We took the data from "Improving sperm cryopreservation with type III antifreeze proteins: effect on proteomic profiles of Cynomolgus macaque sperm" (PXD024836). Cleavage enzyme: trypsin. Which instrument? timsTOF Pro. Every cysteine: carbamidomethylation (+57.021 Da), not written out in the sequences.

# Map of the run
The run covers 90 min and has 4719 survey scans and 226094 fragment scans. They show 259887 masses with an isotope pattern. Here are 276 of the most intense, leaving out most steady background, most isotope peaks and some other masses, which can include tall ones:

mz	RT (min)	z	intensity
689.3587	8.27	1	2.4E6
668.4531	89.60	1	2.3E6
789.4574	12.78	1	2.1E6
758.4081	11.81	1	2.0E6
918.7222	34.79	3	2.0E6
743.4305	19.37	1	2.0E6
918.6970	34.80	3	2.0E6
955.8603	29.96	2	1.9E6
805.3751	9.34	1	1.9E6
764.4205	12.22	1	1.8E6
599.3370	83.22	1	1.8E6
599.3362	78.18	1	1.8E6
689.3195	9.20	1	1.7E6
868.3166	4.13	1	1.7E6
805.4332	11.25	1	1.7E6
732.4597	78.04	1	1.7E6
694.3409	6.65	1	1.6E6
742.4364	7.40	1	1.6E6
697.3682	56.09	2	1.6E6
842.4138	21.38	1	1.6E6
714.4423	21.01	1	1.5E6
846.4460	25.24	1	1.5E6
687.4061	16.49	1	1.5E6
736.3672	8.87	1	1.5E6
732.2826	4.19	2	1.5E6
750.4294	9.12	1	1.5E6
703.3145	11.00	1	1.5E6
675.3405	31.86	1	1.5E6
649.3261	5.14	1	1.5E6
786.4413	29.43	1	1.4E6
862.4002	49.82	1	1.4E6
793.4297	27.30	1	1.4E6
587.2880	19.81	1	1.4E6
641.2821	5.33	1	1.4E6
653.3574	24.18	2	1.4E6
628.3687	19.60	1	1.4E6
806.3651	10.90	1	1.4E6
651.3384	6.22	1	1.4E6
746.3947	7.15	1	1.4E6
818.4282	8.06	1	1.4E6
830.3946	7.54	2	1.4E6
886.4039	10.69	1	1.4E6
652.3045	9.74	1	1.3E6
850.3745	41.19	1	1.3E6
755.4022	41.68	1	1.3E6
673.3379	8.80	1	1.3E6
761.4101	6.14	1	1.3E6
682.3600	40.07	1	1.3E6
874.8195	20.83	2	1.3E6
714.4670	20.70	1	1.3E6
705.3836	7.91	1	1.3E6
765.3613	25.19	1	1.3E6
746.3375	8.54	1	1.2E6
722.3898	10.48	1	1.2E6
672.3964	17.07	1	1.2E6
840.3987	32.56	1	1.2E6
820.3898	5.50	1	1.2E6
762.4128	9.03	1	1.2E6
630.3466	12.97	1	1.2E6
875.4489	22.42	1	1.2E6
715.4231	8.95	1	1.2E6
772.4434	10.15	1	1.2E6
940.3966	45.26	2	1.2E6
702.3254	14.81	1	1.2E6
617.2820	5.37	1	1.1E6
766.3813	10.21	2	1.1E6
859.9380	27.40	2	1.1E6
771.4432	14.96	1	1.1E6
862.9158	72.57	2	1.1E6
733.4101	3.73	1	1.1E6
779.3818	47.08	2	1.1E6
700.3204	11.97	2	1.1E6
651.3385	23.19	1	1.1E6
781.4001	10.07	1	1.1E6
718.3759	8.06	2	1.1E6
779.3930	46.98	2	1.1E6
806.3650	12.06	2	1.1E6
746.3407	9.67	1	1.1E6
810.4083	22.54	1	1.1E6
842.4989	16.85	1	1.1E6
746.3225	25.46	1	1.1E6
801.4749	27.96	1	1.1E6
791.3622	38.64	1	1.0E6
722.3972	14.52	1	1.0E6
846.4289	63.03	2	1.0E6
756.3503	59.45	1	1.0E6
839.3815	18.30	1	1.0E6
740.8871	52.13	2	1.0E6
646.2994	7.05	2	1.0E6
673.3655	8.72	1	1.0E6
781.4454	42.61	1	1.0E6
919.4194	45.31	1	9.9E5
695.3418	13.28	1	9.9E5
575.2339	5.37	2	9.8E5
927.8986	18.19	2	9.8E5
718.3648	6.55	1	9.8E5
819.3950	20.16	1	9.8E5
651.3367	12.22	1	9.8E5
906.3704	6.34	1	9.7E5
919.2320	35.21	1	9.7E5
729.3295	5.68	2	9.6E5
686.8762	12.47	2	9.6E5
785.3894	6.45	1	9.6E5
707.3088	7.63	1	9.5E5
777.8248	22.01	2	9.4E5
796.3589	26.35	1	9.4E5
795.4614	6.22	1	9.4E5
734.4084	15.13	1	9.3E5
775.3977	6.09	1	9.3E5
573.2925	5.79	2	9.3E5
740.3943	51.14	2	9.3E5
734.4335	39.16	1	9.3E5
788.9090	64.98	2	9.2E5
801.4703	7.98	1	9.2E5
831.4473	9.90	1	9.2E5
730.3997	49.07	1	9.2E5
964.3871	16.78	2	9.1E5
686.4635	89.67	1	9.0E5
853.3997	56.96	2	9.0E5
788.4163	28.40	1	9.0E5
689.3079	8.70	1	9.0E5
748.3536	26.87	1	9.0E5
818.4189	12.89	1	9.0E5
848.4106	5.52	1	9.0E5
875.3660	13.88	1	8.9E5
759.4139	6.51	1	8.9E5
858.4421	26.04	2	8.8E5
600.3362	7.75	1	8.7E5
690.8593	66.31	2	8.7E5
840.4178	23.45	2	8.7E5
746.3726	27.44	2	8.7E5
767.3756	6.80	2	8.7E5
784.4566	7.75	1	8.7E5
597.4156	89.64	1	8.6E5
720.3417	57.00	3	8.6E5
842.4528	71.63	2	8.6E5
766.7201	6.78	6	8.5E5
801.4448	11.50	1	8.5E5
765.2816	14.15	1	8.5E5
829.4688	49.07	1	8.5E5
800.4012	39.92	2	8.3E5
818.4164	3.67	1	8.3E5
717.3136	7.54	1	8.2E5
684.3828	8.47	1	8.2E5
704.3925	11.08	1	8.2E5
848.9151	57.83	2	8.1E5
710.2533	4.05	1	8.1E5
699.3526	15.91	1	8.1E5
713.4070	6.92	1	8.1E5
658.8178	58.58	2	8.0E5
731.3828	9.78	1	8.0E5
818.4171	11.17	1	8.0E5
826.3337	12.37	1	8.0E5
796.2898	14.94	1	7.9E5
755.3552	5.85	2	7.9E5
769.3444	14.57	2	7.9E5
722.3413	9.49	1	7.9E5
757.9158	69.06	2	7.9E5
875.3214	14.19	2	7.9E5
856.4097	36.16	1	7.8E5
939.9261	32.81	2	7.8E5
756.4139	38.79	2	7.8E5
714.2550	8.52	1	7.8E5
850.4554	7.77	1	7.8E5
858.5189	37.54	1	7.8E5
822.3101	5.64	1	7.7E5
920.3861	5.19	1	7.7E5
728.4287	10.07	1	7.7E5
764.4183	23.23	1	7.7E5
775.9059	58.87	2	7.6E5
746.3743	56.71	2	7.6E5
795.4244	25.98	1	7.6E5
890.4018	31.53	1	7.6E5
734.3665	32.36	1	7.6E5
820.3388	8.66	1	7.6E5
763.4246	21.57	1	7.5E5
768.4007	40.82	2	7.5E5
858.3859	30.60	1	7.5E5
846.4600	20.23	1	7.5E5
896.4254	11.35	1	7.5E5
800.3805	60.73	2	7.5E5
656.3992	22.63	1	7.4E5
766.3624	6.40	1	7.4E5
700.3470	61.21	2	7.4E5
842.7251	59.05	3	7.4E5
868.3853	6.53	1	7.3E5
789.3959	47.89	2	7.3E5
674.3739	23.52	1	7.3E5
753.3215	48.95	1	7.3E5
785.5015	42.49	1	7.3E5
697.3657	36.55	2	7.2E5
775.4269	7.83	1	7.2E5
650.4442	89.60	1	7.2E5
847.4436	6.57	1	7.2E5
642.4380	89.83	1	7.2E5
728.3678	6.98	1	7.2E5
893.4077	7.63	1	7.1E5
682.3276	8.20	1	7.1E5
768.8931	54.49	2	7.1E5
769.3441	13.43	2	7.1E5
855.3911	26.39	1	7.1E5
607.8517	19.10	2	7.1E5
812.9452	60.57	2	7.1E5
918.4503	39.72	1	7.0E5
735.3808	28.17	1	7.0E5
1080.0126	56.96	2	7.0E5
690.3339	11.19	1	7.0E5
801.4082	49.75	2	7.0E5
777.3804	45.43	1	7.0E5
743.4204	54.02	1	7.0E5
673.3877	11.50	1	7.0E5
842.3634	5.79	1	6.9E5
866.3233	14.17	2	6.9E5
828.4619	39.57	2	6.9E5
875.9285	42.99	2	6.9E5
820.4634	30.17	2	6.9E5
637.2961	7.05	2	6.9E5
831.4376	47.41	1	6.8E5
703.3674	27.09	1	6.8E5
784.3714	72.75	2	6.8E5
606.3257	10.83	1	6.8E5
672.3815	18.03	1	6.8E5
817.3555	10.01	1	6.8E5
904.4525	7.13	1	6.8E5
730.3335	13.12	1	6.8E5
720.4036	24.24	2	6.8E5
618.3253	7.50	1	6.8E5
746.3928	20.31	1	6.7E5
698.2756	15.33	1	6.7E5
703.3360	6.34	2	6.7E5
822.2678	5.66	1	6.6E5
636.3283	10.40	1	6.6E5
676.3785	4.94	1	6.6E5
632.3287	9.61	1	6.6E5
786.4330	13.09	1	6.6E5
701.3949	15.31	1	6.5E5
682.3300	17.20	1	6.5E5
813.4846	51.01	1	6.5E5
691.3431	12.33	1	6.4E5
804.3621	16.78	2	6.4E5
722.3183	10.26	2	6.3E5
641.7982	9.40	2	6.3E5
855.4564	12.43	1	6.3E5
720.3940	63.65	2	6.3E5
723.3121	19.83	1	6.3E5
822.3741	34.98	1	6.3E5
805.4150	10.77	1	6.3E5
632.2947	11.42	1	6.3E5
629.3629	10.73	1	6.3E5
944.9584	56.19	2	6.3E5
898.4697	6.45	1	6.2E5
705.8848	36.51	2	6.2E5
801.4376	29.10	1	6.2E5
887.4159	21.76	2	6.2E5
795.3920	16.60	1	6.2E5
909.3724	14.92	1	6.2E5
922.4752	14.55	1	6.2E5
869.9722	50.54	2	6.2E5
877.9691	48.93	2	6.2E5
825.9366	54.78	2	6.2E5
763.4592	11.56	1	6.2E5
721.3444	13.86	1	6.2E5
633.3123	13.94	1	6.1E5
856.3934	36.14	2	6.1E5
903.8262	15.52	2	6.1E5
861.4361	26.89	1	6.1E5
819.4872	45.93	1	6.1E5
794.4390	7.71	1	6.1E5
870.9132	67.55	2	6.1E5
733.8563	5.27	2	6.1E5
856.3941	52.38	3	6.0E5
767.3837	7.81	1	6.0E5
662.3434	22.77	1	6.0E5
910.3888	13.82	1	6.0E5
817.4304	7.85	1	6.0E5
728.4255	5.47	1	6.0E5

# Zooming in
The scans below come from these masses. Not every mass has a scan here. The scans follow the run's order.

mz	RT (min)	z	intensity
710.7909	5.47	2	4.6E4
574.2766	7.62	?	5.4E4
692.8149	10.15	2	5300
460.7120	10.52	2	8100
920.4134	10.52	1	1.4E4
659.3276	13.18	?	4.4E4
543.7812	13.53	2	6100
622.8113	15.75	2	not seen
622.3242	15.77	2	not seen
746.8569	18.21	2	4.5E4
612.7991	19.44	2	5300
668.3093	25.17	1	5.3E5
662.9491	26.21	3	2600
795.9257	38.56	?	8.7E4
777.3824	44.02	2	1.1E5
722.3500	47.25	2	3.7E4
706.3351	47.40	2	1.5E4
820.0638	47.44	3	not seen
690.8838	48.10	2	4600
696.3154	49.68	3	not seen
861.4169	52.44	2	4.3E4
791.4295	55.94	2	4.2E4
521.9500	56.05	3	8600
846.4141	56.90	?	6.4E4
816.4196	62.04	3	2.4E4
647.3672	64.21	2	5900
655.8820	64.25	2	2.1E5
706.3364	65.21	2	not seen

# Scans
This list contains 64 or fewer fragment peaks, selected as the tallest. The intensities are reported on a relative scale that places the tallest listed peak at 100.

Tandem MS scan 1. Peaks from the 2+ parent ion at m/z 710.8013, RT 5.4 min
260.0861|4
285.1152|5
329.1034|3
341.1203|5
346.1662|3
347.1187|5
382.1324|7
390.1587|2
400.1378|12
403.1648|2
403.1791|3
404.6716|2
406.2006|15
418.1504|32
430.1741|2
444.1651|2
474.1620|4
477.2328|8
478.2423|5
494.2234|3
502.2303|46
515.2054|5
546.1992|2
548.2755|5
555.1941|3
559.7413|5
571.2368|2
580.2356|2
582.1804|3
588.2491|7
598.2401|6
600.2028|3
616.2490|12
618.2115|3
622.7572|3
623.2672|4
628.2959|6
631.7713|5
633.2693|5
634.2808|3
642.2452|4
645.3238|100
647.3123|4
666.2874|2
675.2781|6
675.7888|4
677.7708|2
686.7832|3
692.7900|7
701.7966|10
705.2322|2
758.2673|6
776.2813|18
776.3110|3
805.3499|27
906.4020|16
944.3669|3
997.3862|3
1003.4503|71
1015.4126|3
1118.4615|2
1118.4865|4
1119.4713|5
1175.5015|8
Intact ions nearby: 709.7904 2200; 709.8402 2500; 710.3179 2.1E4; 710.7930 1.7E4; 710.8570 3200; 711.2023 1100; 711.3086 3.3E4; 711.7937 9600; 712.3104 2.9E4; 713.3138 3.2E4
Labelled peaks: 406.2006 y4, 477.2328 y5, 548.2755 y6, 645.3238 y7, 805.3499 y8, 403.1791 y8²⁺, 906.4020 y9, 1003.4503 y10, 502.2303 y10²⁺, 1118.4865 y11, 559.7413 y11²⁺, 1175.5015 y12, 588.2491 y12²⁺, 631.7713 y13²⁺, 675.2781 y14²⁺, 418.1504 b5, 515.2054 b6, 616.2490 b7, 776.2813 b8, 944.3669 b10, 1015.4126 b11, 628.2959 y7-NH3, 622.7572 y13-H2O²⁺, 623.2672 y13-NH3²⁺, 666.2874 y14-H2O²⁺, 285.1152 b4-H2O, 400.1378 b5-H2O, 598.2401 b7-H2O, 758.2673 b8-H2O, 997.3862 b11-H2O, 390.1587 a5, 701.7966 precursor-H2O²⁺, 260.0861 int SGD, 347.1187 int SSGD, 430.1741 int TCPA, 474.1620 int DPTC
Best hit: ASSGDPTCPAAGSSR
Confidence in the match: 0.99
Also possible: none in contention

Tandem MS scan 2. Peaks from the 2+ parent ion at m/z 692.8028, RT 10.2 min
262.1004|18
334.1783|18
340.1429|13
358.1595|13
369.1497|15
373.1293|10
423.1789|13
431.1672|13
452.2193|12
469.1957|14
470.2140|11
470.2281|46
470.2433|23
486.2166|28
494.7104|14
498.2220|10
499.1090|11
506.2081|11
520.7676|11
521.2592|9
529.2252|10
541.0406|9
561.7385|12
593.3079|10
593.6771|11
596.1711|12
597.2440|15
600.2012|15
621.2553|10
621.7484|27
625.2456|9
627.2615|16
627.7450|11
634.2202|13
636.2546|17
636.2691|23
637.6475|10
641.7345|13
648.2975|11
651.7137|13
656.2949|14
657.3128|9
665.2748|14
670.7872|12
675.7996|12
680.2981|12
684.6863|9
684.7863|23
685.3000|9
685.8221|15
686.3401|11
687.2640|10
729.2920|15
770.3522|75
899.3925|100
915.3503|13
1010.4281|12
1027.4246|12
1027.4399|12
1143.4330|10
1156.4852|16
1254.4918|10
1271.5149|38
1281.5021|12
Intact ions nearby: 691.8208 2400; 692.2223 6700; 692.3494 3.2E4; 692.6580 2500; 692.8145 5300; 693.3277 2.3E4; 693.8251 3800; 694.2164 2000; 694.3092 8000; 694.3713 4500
Labelled peaks: 470.2433 y4, 770.3522 y6, 899.3925 y7, 1027.4399 y8, 1156.4852 y9, 1271.5149 y10, 636.2691 y10²⁺, 358.1595 b3, 486.2166 b4, 729.2920 b6, 452.2193 y4-H2O, 1010.4281 y8-NH3, 1254.4918 y10-NH3, 627.2615 y10-H2O²⁺, 627.7450 y10-NH3²⁺, 340.1429 b3-H2O, 469.1957 b4-NH3, 597.2440 b5-H2O, 373.1293 int DEQ
Best hit: IDEQENWHEGK
Confidence in the match: 0.99
Also possible: none in contention

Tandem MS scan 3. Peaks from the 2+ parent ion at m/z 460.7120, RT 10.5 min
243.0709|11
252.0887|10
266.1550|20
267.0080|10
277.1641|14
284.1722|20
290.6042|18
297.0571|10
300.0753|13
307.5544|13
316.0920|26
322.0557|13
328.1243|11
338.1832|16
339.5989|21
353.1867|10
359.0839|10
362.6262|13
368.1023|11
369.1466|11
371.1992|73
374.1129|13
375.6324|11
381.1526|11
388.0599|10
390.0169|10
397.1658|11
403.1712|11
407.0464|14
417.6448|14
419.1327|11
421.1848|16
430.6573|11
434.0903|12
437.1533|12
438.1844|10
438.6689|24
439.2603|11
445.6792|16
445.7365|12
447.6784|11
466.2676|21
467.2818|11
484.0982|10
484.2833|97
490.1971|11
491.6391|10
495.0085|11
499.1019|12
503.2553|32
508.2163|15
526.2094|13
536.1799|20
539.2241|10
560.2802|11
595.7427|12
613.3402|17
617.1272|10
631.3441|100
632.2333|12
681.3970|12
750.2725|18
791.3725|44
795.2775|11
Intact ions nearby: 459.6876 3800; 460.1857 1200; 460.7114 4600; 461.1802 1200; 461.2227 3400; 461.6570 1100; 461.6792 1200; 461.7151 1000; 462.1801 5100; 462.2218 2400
Labelled peaks: 284.1722 y2, 371.1992 y3, 484.2833 y4, 631.3441 y5, 791.3725 y6, 437.1533 b3, 353.1867 y3-H2O, 466.2676 y4-H2O, 613.3402 y5-H2O, 419.1327 b3-H2O, 421.1848 int CFL, 508.2163 int CFLS
Best hit: ECFLSHK
Confidence in the match: 0.99
Also possible: none in contention

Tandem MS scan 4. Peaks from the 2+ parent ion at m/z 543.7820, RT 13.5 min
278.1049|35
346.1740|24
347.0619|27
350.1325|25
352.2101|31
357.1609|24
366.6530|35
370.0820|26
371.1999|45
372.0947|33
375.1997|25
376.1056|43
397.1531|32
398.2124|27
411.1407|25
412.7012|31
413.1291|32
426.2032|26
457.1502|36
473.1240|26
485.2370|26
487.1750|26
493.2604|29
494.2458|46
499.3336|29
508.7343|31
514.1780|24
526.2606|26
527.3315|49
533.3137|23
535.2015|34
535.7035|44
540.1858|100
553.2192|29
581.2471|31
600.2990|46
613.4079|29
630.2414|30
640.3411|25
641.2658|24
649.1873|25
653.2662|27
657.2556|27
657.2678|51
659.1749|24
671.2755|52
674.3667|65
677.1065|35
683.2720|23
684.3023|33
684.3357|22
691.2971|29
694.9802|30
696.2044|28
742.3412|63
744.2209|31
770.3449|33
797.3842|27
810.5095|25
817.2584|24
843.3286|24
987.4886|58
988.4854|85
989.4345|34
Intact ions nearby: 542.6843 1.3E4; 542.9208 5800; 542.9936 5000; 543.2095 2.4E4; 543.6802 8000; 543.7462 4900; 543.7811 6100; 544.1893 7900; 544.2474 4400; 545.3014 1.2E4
Labelled peaks: 674.3667 y6, 987.4886 y9, 494.2458 y9²⁺, 657.2678 b6, 770.3449 b7, 485.2370 y9-H2O²⁺
Best hit: VETT[Dehydrated]EDLVAK
Confidence in the match: 0.15
Also possible: VET[Dehydrated]TEDLVAK - 0.15; VE[Dehydrated]TTEDLVAK - 0.05
The peaks do not settle the modification site.

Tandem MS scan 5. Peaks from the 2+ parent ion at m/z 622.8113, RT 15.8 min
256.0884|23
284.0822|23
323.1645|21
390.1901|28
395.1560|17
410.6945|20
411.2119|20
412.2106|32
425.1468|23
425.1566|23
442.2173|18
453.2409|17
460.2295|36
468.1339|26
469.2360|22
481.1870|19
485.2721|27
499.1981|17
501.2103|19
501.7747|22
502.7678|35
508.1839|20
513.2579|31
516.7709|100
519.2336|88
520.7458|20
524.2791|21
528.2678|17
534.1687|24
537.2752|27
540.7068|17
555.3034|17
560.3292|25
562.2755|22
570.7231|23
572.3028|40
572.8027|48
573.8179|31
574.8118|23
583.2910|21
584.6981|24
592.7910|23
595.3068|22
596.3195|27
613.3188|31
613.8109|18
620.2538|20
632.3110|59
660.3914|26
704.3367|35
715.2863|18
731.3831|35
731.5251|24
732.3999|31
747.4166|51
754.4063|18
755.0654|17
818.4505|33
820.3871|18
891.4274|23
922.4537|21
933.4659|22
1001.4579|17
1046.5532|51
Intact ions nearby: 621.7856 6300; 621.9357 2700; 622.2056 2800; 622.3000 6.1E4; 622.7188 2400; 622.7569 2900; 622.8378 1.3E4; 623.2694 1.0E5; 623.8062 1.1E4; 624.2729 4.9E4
Labelled peaks: 519.2336 y4, 731.3831 y6, 1046.5532 y9, 572.3028 y10²⁺, 613.3188 b6, 595.3068 b6-H2O, 613.8109 precursor-H2O²⁺, 572.8027 y10²⁺ M+1
Best hit: TPSN[Deamidated]LVIEENK
Confidence in the match: 0.95
Also possible: none in contention

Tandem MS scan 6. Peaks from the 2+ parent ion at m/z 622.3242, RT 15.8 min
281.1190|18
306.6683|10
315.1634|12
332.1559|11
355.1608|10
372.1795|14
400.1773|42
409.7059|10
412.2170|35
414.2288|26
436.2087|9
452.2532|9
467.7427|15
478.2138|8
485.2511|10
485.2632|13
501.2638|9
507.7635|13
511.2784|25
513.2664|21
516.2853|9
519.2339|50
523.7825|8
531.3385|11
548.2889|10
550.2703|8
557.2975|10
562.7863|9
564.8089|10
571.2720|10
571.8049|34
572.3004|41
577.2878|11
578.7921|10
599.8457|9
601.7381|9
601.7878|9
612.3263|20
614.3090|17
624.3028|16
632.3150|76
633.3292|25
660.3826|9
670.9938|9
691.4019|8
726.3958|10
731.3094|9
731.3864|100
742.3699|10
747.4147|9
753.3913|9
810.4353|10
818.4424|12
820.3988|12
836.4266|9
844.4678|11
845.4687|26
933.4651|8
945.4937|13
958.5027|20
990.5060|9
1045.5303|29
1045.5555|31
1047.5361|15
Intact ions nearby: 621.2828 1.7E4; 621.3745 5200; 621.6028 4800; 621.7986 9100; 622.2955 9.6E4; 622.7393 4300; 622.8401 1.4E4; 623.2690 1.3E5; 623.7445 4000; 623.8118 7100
Relative to scan 5, this peptide measures about 0.97 Da lighter. Recurring here: scan 5's y4 and y6. Shifted by that mass, divided by the ion's charge: scan 5's y9 to 1045.5555, y10²⁺ to 571.8049.
Labelled peaks: 519.2339 y4, 632.3150 y5, 731.3864 y6, 844.4678 y7, 958.5027 y8, 1045.5555 y9, 571.8049 y10²⁺, 400.1773 b4, 513.2664 b5, 612.3263 b6, 372.1795 y3-H2O, 614.3090 y5-H2O, 414.2288 y7-NH3²⁺, 562.7863 y10-H2O²⁺, 836.4266 b8-H2O, 485.2632 a5, 315.1634 int SNL, 412.2170 int PSNL, 511.2784 int PSNLV
Best hit: TPSNLVIEENK
Confidence in the match: 0.99
Also possible: none in contention

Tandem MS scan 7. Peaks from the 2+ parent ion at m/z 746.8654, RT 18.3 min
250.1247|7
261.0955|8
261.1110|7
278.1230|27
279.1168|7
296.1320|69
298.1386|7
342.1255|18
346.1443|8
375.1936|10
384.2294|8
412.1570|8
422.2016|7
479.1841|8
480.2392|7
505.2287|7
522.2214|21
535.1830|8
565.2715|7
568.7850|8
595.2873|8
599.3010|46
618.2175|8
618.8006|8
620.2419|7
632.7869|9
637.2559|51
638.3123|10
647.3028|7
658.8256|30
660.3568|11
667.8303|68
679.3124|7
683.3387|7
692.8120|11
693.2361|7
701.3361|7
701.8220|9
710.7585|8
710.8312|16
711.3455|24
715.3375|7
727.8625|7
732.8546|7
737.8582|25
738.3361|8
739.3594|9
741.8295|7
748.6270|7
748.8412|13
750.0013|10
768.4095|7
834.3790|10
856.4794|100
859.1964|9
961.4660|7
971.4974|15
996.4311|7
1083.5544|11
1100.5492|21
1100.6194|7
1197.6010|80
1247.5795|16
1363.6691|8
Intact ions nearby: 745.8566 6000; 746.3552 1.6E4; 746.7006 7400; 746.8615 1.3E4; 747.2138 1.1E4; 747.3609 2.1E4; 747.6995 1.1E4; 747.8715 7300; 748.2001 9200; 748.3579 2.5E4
Labelled peaks: 375.1936 y3, 660.3568 y6, 856.4794 y8, 971.4974 y9, 1100.5492 y10, 1197.6010 y11, 599.3010 y11²⁺, 667.8303 y12²⁺, 711.3455 y13²⁺, 296.1320 b3, 522.2214 b5, 637.2559 b6, 1247.5795 b12, 658.8256 y12-H2O²⁺, 278.1230 b3-H2O, 737.8582 precursor-H2O²⁺, 738.3361 precursor-NH3²⁺, 342.1255 int PED, 479.1841 int HPED
Best hit: ASHPEDPVSVVEAR
Confidence in the match: 0.99
Also possible: none in contention

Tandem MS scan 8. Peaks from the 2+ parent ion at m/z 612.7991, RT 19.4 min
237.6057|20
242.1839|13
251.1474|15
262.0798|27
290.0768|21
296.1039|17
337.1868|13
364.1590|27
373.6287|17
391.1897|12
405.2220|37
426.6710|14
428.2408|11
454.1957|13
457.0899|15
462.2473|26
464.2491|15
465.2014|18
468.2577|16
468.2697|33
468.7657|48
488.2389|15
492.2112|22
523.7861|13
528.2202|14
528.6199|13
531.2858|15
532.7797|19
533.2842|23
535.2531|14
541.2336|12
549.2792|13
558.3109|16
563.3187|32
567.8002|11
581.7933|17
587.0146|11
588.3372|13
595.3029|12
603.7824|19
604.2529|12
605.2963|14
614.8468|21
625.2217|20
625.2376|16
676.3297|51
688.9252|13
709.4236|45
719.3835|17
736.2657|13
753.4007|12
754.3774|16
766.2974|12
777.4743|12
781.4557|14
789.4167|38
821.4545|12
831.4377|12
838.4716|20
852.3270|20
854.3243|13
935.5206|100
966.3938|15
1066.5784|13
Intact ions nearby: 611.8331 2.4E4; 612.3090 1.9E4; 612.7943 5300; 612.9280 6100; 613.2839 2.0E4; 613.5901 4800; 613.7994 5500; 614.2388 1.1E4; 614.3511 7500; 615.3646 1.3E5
Labelled peaks: 709.4236 y6, 838.4716 y7, 935.5206 y8, 468.2697 y8²⁺, 532.7797 y9²⁺, 290.0768 b2, 852.3270 b7, 426.6710 b7²⁺, 242.1839 y2-H2O, 821.4545 y7-NH3, 523.7861 y9-H2O²⁺, 262.0798 a2, 364.1590 int PEH, 533.2842 y9²⁺ M+1
Best hit: CEPEHQALLK
Confidence in the match: 0.45
Also possible: none in contention

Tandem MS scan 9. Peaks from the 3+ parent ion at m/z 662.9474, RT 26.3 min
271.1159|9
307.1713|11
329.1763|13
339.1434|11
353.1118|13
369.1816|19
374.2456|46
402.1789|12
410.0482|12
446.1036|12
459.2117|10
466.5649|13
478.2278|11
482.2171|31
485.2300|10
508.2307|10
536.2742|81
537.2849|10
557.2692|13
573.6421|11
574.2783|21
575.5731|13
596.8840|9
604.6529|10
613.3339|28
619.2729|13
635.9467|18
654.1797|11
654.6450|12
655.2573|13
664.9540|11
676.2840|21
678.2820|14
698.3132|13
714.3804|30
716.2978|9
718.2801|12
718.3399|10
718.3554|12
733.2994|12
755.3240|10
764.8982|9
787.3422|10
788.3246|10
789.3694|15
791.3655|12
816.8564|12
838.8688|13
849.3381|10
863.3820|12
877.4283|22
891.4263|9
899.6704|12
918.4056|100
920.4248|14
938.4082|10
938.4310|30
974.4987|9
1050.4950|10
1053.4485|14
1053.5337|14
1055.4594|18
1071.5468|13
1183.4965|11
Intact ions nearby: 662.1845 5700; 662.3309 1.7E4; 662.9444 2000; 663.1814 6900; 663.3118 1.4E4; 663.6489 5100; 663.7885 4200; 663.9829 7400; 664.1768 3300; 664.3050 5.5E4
Labelled peaks: 482.2171 y4, 619.2729 y5, 718.3554 y6, 938.4310 y8, 1053.4485 y9, 557.2692 b5, 863.3820 b15²⁺, 920.4248 y8-H2O, 339.1434 b3-H2O, 787.3422 b7-H2O, 788.3246 b7-NH3
Best hit: PMQLSM[Oxidation]TEDGYVHYGDK
Confidence in the match: 0.85
Also possible: none in contention

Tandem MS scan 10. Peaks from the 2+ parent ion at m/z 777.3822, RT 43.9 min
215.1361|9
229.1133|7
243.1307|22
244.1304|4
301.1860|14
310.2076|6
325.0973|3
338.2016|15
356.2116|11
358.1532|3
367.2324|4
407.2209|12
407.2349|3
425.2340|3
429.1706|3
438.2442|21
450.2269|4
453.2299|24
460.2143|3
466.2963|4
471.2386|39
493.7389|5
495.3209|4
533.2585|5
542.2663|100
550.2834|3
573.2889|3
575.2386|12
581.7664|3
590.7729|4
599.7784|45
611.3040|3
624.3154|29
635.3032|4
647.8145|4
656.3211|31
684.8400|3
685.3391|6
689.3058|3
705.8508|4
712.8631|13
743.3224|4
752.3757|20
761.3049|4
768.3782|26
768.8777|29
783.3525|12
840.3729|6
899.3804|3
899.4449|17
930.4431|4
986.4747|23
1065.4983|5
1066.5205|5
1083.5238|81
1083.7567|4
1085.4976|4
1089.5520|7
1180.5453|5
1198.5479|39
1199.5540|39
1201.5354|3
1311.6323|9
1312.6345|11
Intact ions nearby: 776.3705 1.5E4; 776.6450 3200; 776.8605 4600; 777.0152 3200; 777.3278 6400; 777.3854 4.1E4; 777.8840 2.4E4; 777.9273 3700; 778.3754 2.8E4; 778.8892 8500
Labelled peaks: 301.1860 y3, 438.2442 y4, 624.3154 y5, 752.3757 y6, 899.4449 y7, 450.2269 y7²⁺, 986.4747 y8, 493.7389 y8²⁺, 1083.5238 y9, 542.2663 y9²⁺, 1198.5479 y10, 599.7784 y10²⁺, 1311.6323 y11, 656.3211 y11²⁺, 712.8631 y12²⁺, 243.1307 b2, 356.2116 b3, 471.2386 b4, 930.4431 b8, 533.2585 y9-H2O²⁺, 1180.5453 y10-H2O, 590.7729 y10-H2O²⁺, 647.8145 y11-NH3²⁺, 338.2016 b3-H2O, 453.2299 b4-H2O, 550.2834 b5-H2O, 215.1361 a2, 768.3782 precursor-H2O²⁺, 768.8777 precursor-NH3²⁺, 229.1133 int ID, 460.2143 int PSFQ, 783.3525 int PSFQWH, 1199.5540 y10 M+1, 1312.6345 y11 M+1
Best hit: ELIDPSFQWHGPK
Confidence in the match: 0.99
Also possible: none in contention

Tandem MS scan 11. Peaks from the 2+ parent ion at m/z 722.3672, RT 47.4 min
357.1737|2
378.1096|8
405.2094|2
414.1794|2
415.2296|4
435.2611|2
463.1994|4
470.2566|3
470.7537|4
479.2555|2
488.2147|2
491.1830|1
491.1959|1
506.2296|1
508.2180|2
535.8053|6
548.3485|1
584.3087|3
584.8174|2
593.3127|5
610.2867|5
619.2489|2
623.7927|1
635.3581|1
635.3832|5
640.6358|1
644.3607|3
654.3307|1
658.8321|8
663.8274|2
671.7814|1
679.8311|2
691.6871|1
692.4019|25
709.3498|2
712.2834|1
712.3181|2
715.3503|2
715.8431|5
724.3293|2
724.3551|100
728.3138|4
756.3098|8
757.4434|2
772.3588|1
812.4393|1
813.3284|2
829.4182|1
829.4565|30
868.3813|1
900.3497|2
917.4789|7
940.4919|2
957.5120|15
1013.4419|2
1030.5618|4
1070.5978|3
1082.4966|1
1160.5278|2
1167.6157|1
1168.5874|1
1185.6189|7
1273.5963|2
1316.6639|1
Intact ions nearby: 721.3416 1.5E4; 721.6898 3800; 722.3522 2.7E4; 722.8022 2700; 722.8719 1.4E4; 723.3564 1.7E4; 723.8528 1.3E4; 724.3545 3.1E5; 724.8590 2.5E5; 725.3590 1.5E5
Labelled peaks: 644.3607 y5, 757.4434 y6, 917.4789 y7, 1030.5618 y8, 1167.6157 y9, 584.3087 y9²⁺, 414.1794 b3
Best hit: FEHLCLLQEVR
Confidence in the match: 0.75
Also possible: none in contention

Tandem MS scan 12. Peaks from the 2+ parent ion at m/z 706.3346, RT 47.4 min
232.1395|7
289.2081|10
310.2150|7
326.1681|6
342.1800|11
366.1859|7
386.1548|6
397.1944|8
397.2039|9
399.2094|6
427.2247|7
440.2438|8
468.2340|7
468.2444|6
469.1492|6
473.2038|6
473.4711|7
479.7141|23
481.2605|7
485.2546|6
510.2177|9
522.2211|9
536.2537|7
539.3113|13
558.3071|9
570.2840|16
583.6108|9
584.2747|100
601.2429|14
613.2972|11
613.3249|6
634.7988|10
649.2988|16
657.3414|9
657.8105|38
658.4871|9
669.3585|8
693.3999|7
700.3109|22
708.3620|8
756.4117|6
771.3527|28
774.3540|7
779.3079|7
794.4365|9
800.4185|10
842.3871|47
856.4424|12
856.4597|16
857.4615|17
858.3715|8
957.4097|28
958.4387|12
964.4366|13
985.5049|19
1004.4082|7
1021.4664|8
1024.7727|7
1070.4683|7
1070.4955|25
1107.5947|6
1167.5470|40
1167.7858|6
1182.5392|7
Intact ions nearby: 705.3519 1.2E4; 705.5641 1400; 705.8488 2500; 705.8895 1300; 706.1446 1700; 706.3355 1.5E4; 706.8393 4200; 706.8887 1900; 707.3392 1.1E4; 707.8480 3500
Labelled peaks: 601.2429 y4, 700.3109 y5, 771.3527 y6, 842.3871 y7, 957.4097 y8, 1070.4955 y9, 1167.5470 y10, 584.2747 y10²⁺, 657.8105 y11²⁺, 342.1800 b3, 570.2840 b5, 649.2988 y11-NH3²⁺, 326.1681 int PLD, 397.2039 int PLDA, 468.2444 int PLDAA
Best hit: PFPLDAAVECHR
Confidence in the match: 0.99
Also possible: none in contention

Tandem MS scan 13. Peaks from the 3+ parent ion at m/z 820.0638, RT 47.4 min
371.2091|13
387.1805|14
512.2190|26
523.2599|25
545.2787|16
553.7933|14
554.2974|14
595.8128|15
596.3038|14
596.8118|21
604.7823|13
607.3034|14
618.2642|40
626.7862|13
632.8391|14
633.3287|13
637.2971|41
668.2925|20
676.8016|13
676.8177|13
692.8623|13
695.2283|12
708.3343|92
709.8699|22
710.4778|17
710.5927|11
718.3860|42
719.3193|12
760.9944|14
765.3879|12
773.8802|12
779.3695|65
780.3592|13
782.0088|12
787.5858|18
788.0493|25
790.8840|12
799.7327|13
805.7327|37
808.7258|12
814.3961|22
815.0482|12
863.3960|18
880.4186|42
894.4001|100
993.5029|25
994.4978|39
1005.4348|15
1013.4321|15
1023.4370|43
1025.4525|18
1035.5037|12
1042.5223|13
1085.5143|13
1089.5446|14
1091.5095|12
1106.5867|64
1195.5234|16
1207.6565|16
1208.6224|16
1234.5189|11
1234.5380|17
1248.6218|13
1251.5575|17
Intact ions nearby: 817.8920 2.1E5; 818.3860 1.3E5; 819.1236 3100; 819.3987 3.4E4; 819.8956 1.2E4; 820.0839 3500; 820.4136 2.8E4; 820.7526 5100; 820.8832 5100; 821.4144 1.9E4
Labelled peaks: 523.2599 y4, 637.2971 y5, 708.3343 y6, 779.3695 y7, 894.4001 y8, 1023.4370 y9, 512.2190 y9²⁺, 1251.5575 y11, 676.8177 y12²⁺, 1035.5037 y18²⁺, 880.4186 b7, 993.5029 b8, 1106.5867 b9, 553.7933 b9²⁺, 1207.6565 b10, 632.8391 b11²⁺, 718.3860 b12²⁺, 1005.4348 y9-H2O, 1234.5380 y11-NH3, 668.2925 y12-NH3²⁺, 371.2091 b3-H2O, 863.3960 b7-NH3, 1089.5446 b9-NH3, 545.2787 b9-NH3²⁺, 595.8128 b10-NH3²⁺, 709.8699 b12-NH3²⁺, 773.8802 b13-H2O²⁺, 814.3961 precursor-NH3³⁺, 554.2974 b9²⁺ M+1
Best hit: QLFHPEQLITGK[Carbamyl]EDAANNYAR
Confidence in the match: 0.90
Also possible: none in contention

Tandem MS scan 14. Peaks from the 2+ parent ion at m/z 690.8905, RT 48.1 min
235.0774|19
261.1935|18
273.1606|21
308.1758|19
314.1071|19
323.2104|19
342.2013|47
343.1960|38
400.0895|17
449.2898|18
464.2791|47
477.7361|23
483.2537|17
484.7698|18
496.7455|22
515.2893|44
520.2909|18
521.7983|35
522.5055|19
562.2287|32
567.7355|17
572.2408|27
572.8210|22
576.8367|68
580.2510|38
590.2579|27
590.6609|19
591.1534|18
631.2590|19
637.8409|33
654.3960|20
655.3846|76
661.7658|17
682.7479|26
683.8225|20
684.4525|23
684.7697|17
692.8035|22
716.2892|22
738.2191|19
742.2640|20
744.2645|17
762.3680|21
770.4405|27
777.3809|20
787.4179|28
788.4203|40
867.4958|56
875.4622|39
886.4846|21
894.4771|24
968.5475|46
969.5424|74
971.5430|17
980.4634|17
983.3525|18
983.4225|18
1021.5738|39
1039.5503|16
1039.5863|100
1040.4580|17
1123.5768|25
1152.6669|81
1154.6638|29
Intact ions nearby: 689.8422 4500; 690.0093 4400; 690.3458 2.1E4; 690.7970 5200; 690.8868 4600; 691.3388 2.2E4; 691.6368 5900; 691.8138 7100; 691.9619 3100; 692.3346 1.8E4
Labelled peaks: 654.3960 y6, 867.4958 y8, 968.5475 y9, 484.7698 y9²⁺, 1039.5863 y10, 520.2909 y10²⁺, 1152.6669 y11, 576.8367 y11²⁺, 342.2013 b3, 1021.5738 y10-H2O
Best hit: DILATVNHGSIIK
Confidence in the match: 0.80
Also possible: none in contention

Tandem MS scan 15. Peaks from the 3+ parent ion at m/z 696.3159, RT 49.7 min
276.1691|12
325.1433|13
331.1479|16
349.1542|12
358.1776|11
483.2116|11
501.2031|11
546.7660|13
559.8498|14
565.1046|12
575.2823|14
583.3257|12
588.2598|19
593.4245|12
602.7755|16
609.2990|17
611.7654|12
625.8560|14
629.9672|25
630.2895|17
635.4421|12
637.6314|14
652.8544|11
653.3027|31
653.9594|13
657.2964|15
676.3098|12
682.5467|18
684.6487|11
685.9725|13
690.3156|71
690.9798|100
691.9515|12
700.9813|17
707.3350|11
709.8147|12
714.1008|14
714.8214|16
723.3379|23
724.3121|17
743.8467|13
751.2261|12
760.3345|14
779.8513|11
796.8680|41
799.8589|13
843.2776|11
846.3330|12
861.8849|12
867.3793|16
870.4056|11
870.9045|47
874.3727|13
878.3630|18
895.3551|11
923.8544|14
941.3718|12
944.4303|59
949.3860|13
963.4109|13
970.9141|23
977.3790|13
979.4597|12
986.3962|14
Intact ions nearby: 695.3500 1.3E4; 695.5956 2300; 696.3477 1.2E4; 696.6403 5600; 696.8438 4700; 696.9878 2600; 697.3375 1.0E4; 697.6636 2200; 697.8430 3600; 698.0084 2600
Labelled peaks: 609.2990 y4, 867.3793 y6, 546.7660 y8²⁺, 723.3379 y11²⁺, 796.8680 y12²⁺, 870.4056 y13²⁺, 979.4597 y15²⁺, 653.3027 y15³⁺, 970.9141 b15²⁺, 276.1691 y2-H2O, 714.8214 y11-NH3²⁺, 861.8849 y13-NH3²⁺, 690.3156 precursor-H2O³⁺, 501.2031 int FHDT
Best hit: EAFFFHDTPKEEEWFK
Confidence in the match: 0.99
Also possible: none in contention

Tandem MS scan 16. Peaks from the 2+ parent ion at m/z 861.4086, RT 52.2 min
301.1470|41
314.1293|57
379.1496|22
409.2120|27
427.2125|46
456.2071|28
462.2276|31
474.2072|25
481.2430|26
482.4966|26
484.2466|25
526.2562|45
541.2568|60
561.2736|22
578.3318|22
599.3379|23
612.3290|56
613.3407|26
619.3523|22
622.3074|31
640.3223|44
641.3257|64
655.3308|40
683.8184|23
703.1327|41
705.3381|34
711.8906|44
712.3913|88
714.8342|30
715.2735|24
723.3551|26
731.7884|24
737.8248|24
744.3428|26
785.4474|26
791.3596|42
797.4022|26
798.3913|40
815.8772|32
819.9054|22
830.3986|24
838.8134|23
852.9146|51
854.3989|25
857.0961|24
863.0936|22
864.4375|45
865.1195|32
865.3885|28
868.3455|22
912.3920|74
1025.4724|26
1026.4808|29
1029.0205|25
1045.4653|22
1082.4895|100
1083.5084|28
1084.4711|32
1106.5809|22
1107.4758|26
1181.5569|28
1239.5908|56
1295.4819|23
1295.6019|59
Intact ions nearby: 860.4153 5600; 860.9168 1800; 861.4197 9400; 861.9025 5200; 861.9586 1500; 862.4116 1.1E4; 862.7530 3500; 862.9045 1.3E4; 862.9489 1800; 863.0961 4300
Labelled peaks: 409.2120 y3, 912.3920 y7, 1025.4724 y8, 1082.4895 y9, 1181.5569 y10, 1295.6019 y12, 314.1293 b3, 427.2125 b4, 541.2568 b6, 640.3223 b7, 622.3074 b7-H2O, 612.3290 a7, 1026.4808 y8 M+1
Best hit: PSELGGVGLCNTQYAR
Confidence in the match: 0.99
Also possible: none in contention

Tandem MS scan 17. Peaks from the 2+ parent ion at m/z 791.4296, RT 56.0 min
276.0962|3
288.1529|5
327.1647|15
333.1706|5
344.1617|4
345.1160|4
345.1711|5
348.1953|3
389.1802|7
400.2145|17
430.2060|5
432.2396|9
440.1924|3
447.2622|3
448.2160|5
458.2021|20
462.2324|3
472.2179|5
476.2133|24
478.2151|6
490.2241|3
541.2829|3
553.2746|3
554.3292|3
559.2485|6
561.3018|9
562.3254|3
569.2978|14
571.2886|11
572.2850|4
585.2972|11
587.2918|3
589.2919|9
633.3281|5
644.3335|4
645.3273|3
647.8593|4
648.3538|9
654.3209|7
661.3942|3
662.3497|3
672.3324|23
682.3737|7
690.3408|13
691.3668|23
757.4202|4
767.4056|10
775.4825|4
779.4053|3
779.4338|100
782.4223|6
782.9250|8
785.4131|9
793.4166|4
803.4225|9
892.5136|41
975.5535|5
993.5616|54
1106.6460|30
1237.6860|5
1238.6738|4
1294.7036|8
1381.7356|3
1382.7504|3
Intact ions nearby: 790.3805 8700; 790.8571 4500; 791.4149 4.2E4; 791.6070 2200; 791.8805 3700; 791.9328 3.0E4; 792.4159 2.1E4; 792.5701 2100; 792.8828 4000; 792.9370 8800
Labelled peaks: 333.1706 y3, 432.2396 y4, 569.2978 y5, 779.4338 y7, 892.5136 y8, 993.5616 y9, 1106.6460 y10, 1237.6860 y11, 1294.7036 y12, 647.8593 y12²⁺, 1381.7356 y13, 691.3668 y13²⁺, 288.1529 b3, 345.1711 b4, 476.2133 b5, 589.2919 b6, 690.3408 b7, 803.4225 b8, 975.5535 y9-H2O, 682.3737 y13-H2O²⁺, 327.1647 b4-H2O, 458.2021 b5-H2O, 571.2886 b6-H2O, 672.3324 b7-H2O, 785.4131 b8-H2O, 448.2160 a5, 561.3018 a6, 662.3497 a7, 782.4223 precursor-H2O²⁺, 782.9250 precursor-NH3²⁺, 276.0962 int SGM, 389.1802 int LSGM, 633.3281 int PLHVGE, 1382.7504 y13 M+1
Best hit: SLSGMLTLPLHVGEK
Confidence in the match: 0.99
Also possible: none in contention

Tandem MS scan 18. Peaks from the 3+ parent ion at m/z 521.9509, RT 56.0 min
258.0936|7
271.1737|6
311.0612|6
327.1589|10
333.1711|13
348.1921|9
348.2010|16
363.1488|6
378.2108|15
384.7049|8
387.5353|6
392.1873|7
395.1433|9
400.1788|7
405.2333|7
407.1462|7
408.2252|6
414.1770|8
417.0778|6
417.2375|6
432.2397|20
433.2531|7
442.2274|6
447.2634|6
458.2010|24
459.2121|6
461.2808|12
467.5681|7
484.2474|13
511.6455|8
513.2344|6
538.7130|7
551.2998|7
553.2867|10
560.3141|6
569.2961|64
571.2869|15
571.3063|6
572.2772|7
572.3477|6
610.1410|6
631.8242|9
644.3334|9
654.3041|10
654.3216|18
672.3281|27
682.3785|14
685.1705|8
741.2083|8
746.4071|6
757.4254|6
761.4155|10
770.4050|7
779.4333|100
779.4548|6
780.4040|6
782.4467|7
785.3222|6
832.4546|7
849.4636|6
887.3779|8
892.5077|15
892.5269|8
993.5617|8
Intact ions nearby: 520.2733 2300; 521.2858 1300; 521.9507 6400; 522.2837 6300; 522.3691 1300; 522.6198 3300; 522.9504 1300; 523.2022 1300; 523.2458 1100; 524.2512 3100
Labelled peaks: 333.1711 y3, 432.2397 y4, 569.2961 y5, 682.3785 y6, 779.4333 y7, 892.5269 y8, 993.5617 y9, 327.1589 b4, 458.2010 b5, 571.2869 b6, 672.3281 b7, 761.4155 y7-H2O, 654.3216 b7-H2O, 644.3334 a7, 348.2010 int PLH, 447.2634 int PLHV, 461.2808 int LPLH
Best hit: SLS[Dehydrated]GMLTLPLHVGEK
Confidence in the match: 0.45
Also possible: S[Dehydrated]LSGMLTLPLHVGEK - 0.40
The peaks do not settle the modification site.

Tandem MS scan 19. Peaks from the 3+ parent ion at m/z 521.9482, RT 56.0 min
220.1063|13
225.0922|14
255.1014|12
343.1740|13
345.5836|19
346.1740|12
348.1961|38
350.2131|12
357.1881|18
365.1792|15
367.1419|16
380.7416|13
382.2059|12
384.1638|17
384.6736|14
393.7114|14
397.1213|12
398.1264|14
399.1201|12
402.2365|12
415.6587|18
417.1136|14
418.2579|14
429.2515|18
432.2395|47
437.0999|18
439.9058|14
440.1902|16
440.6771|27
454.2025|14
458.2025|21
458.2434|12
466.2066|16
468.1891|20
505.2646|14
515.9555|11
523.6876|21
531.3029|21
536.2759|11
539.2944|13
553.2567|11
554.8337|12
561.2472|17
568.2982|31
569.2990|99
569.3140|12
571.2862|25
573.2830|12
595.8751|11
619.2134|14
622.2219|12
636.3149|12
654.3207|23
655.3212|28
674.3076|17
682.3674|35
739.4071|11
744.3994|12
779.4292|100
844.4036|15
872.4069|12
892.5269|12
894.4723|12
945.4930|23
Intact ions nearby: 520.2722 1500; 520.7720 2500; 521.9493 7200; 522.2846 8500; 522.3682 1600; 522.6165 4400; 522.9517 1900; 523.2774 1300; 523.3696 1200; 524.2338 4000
Compared with scan 17, the neutral mass is about 18.02 Da lighter. The peaks in common include that scan's y4, y5 and y7. Shifted by that mass, divided by the ion's charge: scan 17's b5 to 458.2025, y13²⁺ to 682.3674.
Labelled peaks: 432.2395 y4, 569.2990 y5, 779.4292 y7, 682.3674 y13²⁺, 458.2025 b5, 571.2862 b6, 440.1902 b5-H2O, 654.3207 b7-H2O, 346.1740 int MLT, 350.2131 int LHV
Best hit: SLS[Dehydrated]GMLTLPLHVGEK
Confidence in the match: 0.65
Also possible: SLSGMLT[Dehydrated]LPLHVGEK - 0.20
The peaks do not settle the modification site.

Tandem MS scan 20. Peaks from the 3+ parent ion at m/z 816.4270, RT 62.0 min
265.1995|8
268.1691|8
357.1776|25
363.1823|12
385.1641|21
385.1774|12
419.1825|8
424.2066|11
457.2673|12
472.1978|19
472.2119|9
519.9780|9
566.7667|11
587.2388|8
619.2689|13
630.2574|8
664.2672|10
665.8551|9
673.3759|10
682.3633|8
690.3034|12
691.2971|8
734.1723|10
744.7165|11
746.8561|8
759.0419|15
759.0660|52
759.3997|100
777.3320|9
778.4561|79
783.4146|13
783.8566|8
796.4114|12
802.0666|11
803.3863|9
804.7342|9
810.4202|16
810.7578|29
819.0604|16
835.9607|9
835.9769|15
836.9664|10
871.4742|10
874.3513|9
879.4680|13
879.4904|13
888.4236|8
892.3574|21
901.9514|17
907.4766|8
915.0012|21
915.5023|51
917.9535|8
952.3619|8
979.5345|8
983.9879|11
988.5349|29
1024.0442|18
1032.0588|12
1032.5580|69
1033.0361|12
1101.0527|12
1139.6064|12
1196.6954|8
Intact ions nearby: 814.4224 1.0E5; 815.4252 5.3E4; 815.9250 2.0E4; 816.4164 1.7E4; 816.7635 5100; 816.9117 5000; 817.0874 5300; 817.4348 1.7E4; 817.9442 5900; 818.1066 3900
Labelled peaks: 363.1823 y3, 457.2673 y9²⁺, 673.3759 y12²⁺, 778.4561 y14²⁺, 835.9769 y15²⁺, 879.4904 y16²⁺, 915.0012 y17²⁺, 988.5349 y18²⁺, 1032.0588 y19²⁺, 385.1641 b4, 472.1978 b5, 619.2689 b6, 690.3034 b7, 777.3320 b8, 892.3574 b9, 979.5345 y18-H2O²⁺, 874.3513 b9-H2O, 810.4202 precursor-H2O³⁺, 810.7578 precursor-NH3³⁺
Best hit: T[Dehydrated]ATESFASDPILYRPVAVALDTK
Confidence in the match: 0.15
Also possible: TAT[Dehydrated]ESFASDPILYRPVAVALDTK - 0.15; TATE[Dehydrated]SFASDPILYRPVAVALDTK - 0.10
The peaks do not settle the modification site.

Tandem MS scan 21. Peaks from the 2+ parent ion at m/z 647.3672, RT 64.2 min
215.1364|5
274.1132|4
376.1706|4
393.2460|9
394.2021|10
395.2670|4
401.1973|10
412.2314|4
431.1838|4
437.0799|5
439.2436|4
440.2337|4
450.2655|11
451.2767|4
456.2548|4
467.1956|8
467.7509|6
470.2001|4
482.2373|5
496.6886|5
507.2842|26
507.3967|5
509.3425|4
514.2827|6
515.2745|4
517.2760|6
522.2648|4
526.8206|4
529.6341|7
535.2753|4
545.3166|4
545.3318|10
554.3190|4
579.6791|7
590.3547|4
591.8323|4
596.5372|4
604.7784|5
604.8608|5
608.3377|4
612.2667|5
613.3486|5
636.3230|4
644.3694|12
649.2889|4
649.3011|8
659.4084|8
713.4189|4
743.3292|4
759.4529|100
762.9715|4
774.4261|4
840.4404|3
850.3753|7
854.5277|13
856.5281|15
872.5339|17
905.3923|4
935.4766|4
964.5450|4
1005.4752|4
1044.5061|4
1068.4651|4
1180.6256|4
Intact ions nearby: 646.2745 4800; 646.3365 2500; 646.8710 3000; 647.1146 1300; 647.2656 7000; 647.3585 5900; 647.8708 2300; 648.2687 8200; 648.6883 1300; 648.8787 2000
Labelled peaks: 545.3318 y5, 759.4529 y7, 872.5339 y8, 590.3547 y11²⁺, 535.2753 b6, 636.3230 b7, 935.4766 b10, 854.5277 y8-H2O, 517.2760 b6-H2O, 507.2842 a6, 608.3377 a7, 401.1973 int TLAD
Best hit: GGPN[Ammonia-loss]IITLADIVK
Confidence in the match: 0.70
Also possible: none in contention

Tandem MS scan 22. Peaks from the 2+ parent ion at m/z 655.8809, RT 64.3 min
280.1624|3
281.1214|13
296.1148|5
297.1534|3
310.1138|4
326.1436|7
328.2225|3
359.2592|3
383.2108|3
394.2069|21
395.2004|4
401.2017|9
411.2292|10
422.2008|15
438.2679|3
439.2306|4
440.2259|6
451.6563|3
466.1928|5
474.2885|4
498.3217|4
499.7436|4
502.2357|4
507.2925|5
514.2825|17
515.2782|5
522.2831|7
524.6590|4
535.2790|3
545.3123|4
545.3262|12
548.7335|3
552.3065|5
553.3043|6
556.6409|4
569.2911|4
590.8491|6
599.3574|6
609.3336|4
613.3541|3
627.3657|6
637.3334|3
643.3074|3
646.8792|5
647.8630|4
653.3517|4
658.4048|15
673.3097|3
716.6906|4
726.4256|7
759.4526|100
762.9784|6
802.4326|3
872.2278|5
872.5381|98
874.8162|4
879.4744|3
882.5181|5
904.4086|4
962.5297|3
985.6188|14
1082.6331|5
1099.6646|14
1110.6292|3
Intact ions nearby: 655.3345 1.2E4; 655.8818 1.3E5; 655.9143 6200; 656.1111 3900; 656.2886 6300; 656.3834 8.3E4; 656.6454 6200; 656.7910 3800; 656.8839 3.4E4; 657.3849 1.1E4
Labelled peaks: 359.2592 y3, 474.2885 y4, 545.3262 y5, 658.4048 y6, 759.4526 y7, 872.5381 y8, 985.6188 y9, 1099.6646 y10, 627.3657 y12²⁺, 326.1436 b4, 439.2306 b5, 552.3065 b6, 653.3517 b7, 1082.6331 y10-NH3, 422.2008 b5-NH3, 535.2790 b6-NH3, 411.2292 a5, 646.8792 precursor-H2O²⁺, 328.2225 int IIT, 401.2017 int TLAD, 438.2679 int PNII
Best hit: GGPNIITLADIVK
Confidence in the match: 0.99
Also possible: none in contention

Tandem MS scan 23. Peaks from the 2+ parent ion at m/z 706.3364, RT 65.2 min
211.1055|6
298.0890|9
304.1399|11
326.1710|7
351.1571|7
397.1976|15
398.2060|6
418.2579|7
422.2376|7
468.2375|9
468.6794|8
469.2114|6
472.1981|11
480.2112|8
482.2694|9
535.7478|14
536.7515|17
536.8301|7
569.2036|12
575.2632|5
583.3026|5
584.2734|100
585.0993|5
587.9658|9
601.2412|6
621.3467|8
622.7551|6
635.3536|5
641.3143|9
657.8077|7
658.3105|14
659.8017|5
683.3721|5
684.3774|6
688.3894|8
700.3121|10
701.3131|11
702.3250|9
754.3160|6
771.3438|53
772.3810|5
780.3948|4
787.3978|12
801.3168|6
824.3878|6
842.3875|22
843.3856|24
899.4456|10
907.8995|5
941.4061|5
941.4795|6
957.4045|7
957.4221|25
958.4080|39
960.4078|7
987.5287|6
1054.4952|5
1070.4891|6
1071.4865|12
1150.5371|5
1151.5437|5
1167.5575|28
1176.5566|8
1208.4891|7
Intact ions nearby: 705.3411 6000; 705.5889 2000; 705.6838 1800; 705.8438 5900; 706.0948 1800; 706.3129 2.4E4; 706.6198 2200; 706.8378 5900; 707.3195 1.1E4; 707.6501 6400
Same precursor as scan 12, but 18 min later. Recurring here: that scan's y5, y6, y7, y8, y9, y10, y10²⁺ and y11²⁺.
Labelled peaks: 472.1981 y3, 601.2412 y4, 700.3121 y5, 771.3438 y6, 842.3875 y7, 957.4221 y8, 1070.4891 y9, 535.7478 y9²⁺, 1167.5575 y10, 584.2734 y10²⁺, 657.8077 y11²⁺, 641.3143 b6, 754.3160 y6-NH3, 575.2632 y10-H2O²⁺, 468.2375 int PLDAA
Best hit: PFPLDAAVECHR
Confidence in the match: 0.99
Also possible: none in contention

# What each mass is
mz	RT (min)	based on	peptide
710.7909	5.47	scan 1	ASSGDPTCPAAGSSR
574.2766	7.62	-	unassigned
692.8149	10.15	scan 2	IDEQENWHEGK
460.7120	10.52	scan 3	ECFLSHK
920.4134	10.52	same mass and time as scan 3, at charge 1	ECFLSHK
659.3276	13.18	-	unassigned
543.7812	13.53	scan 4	VETT[Dehydrated]EDLVAK (only a guess)
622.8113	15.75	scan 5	TPSN[Deamidated]LVIEENK
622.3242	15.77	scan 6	TPSNLVIEENK
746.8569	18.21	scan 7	ASHPEDPVSVVEAR
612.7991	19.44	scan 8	CEPEHQALLK (only a guess)
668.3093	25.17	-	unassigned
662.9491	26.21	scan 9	PMQLSM[Oxidation]TEDGYVHYGDK
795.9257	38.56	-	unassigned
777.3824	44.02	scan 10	ELIDPSFQWHGPK
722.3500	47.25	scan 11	FEHLCLLQEVR (uncertain)
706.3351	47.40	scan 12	PFPLDAAVECHR
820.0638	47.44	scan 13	QLFHPEQLITGK[Carbamyl]EDAANNYAR
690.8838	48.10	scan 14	DILATVNHGSIIK (uncertain)
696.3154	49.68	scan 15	EAFFFHDTPKEEEWFK
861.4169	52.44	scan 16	PSELGGVGLCNTQYAR
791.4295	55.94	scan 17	SLSGMLTLPLHVGEK
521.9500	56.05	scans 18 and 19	SLS[Dehydrated]GMLTLPLHVGEK (site uncertain)
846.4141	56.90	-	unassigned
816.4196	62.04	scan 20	T[Dehydrated]ATESFASDPILYRPVAVALDTK (only a guess)
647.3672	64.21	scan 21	GGPN[Ammonia-loss]IITLADIVK (uncertain)
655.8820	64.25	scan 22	GGPNIITLADIVK
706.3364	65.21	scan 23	PFPLDAAVECHR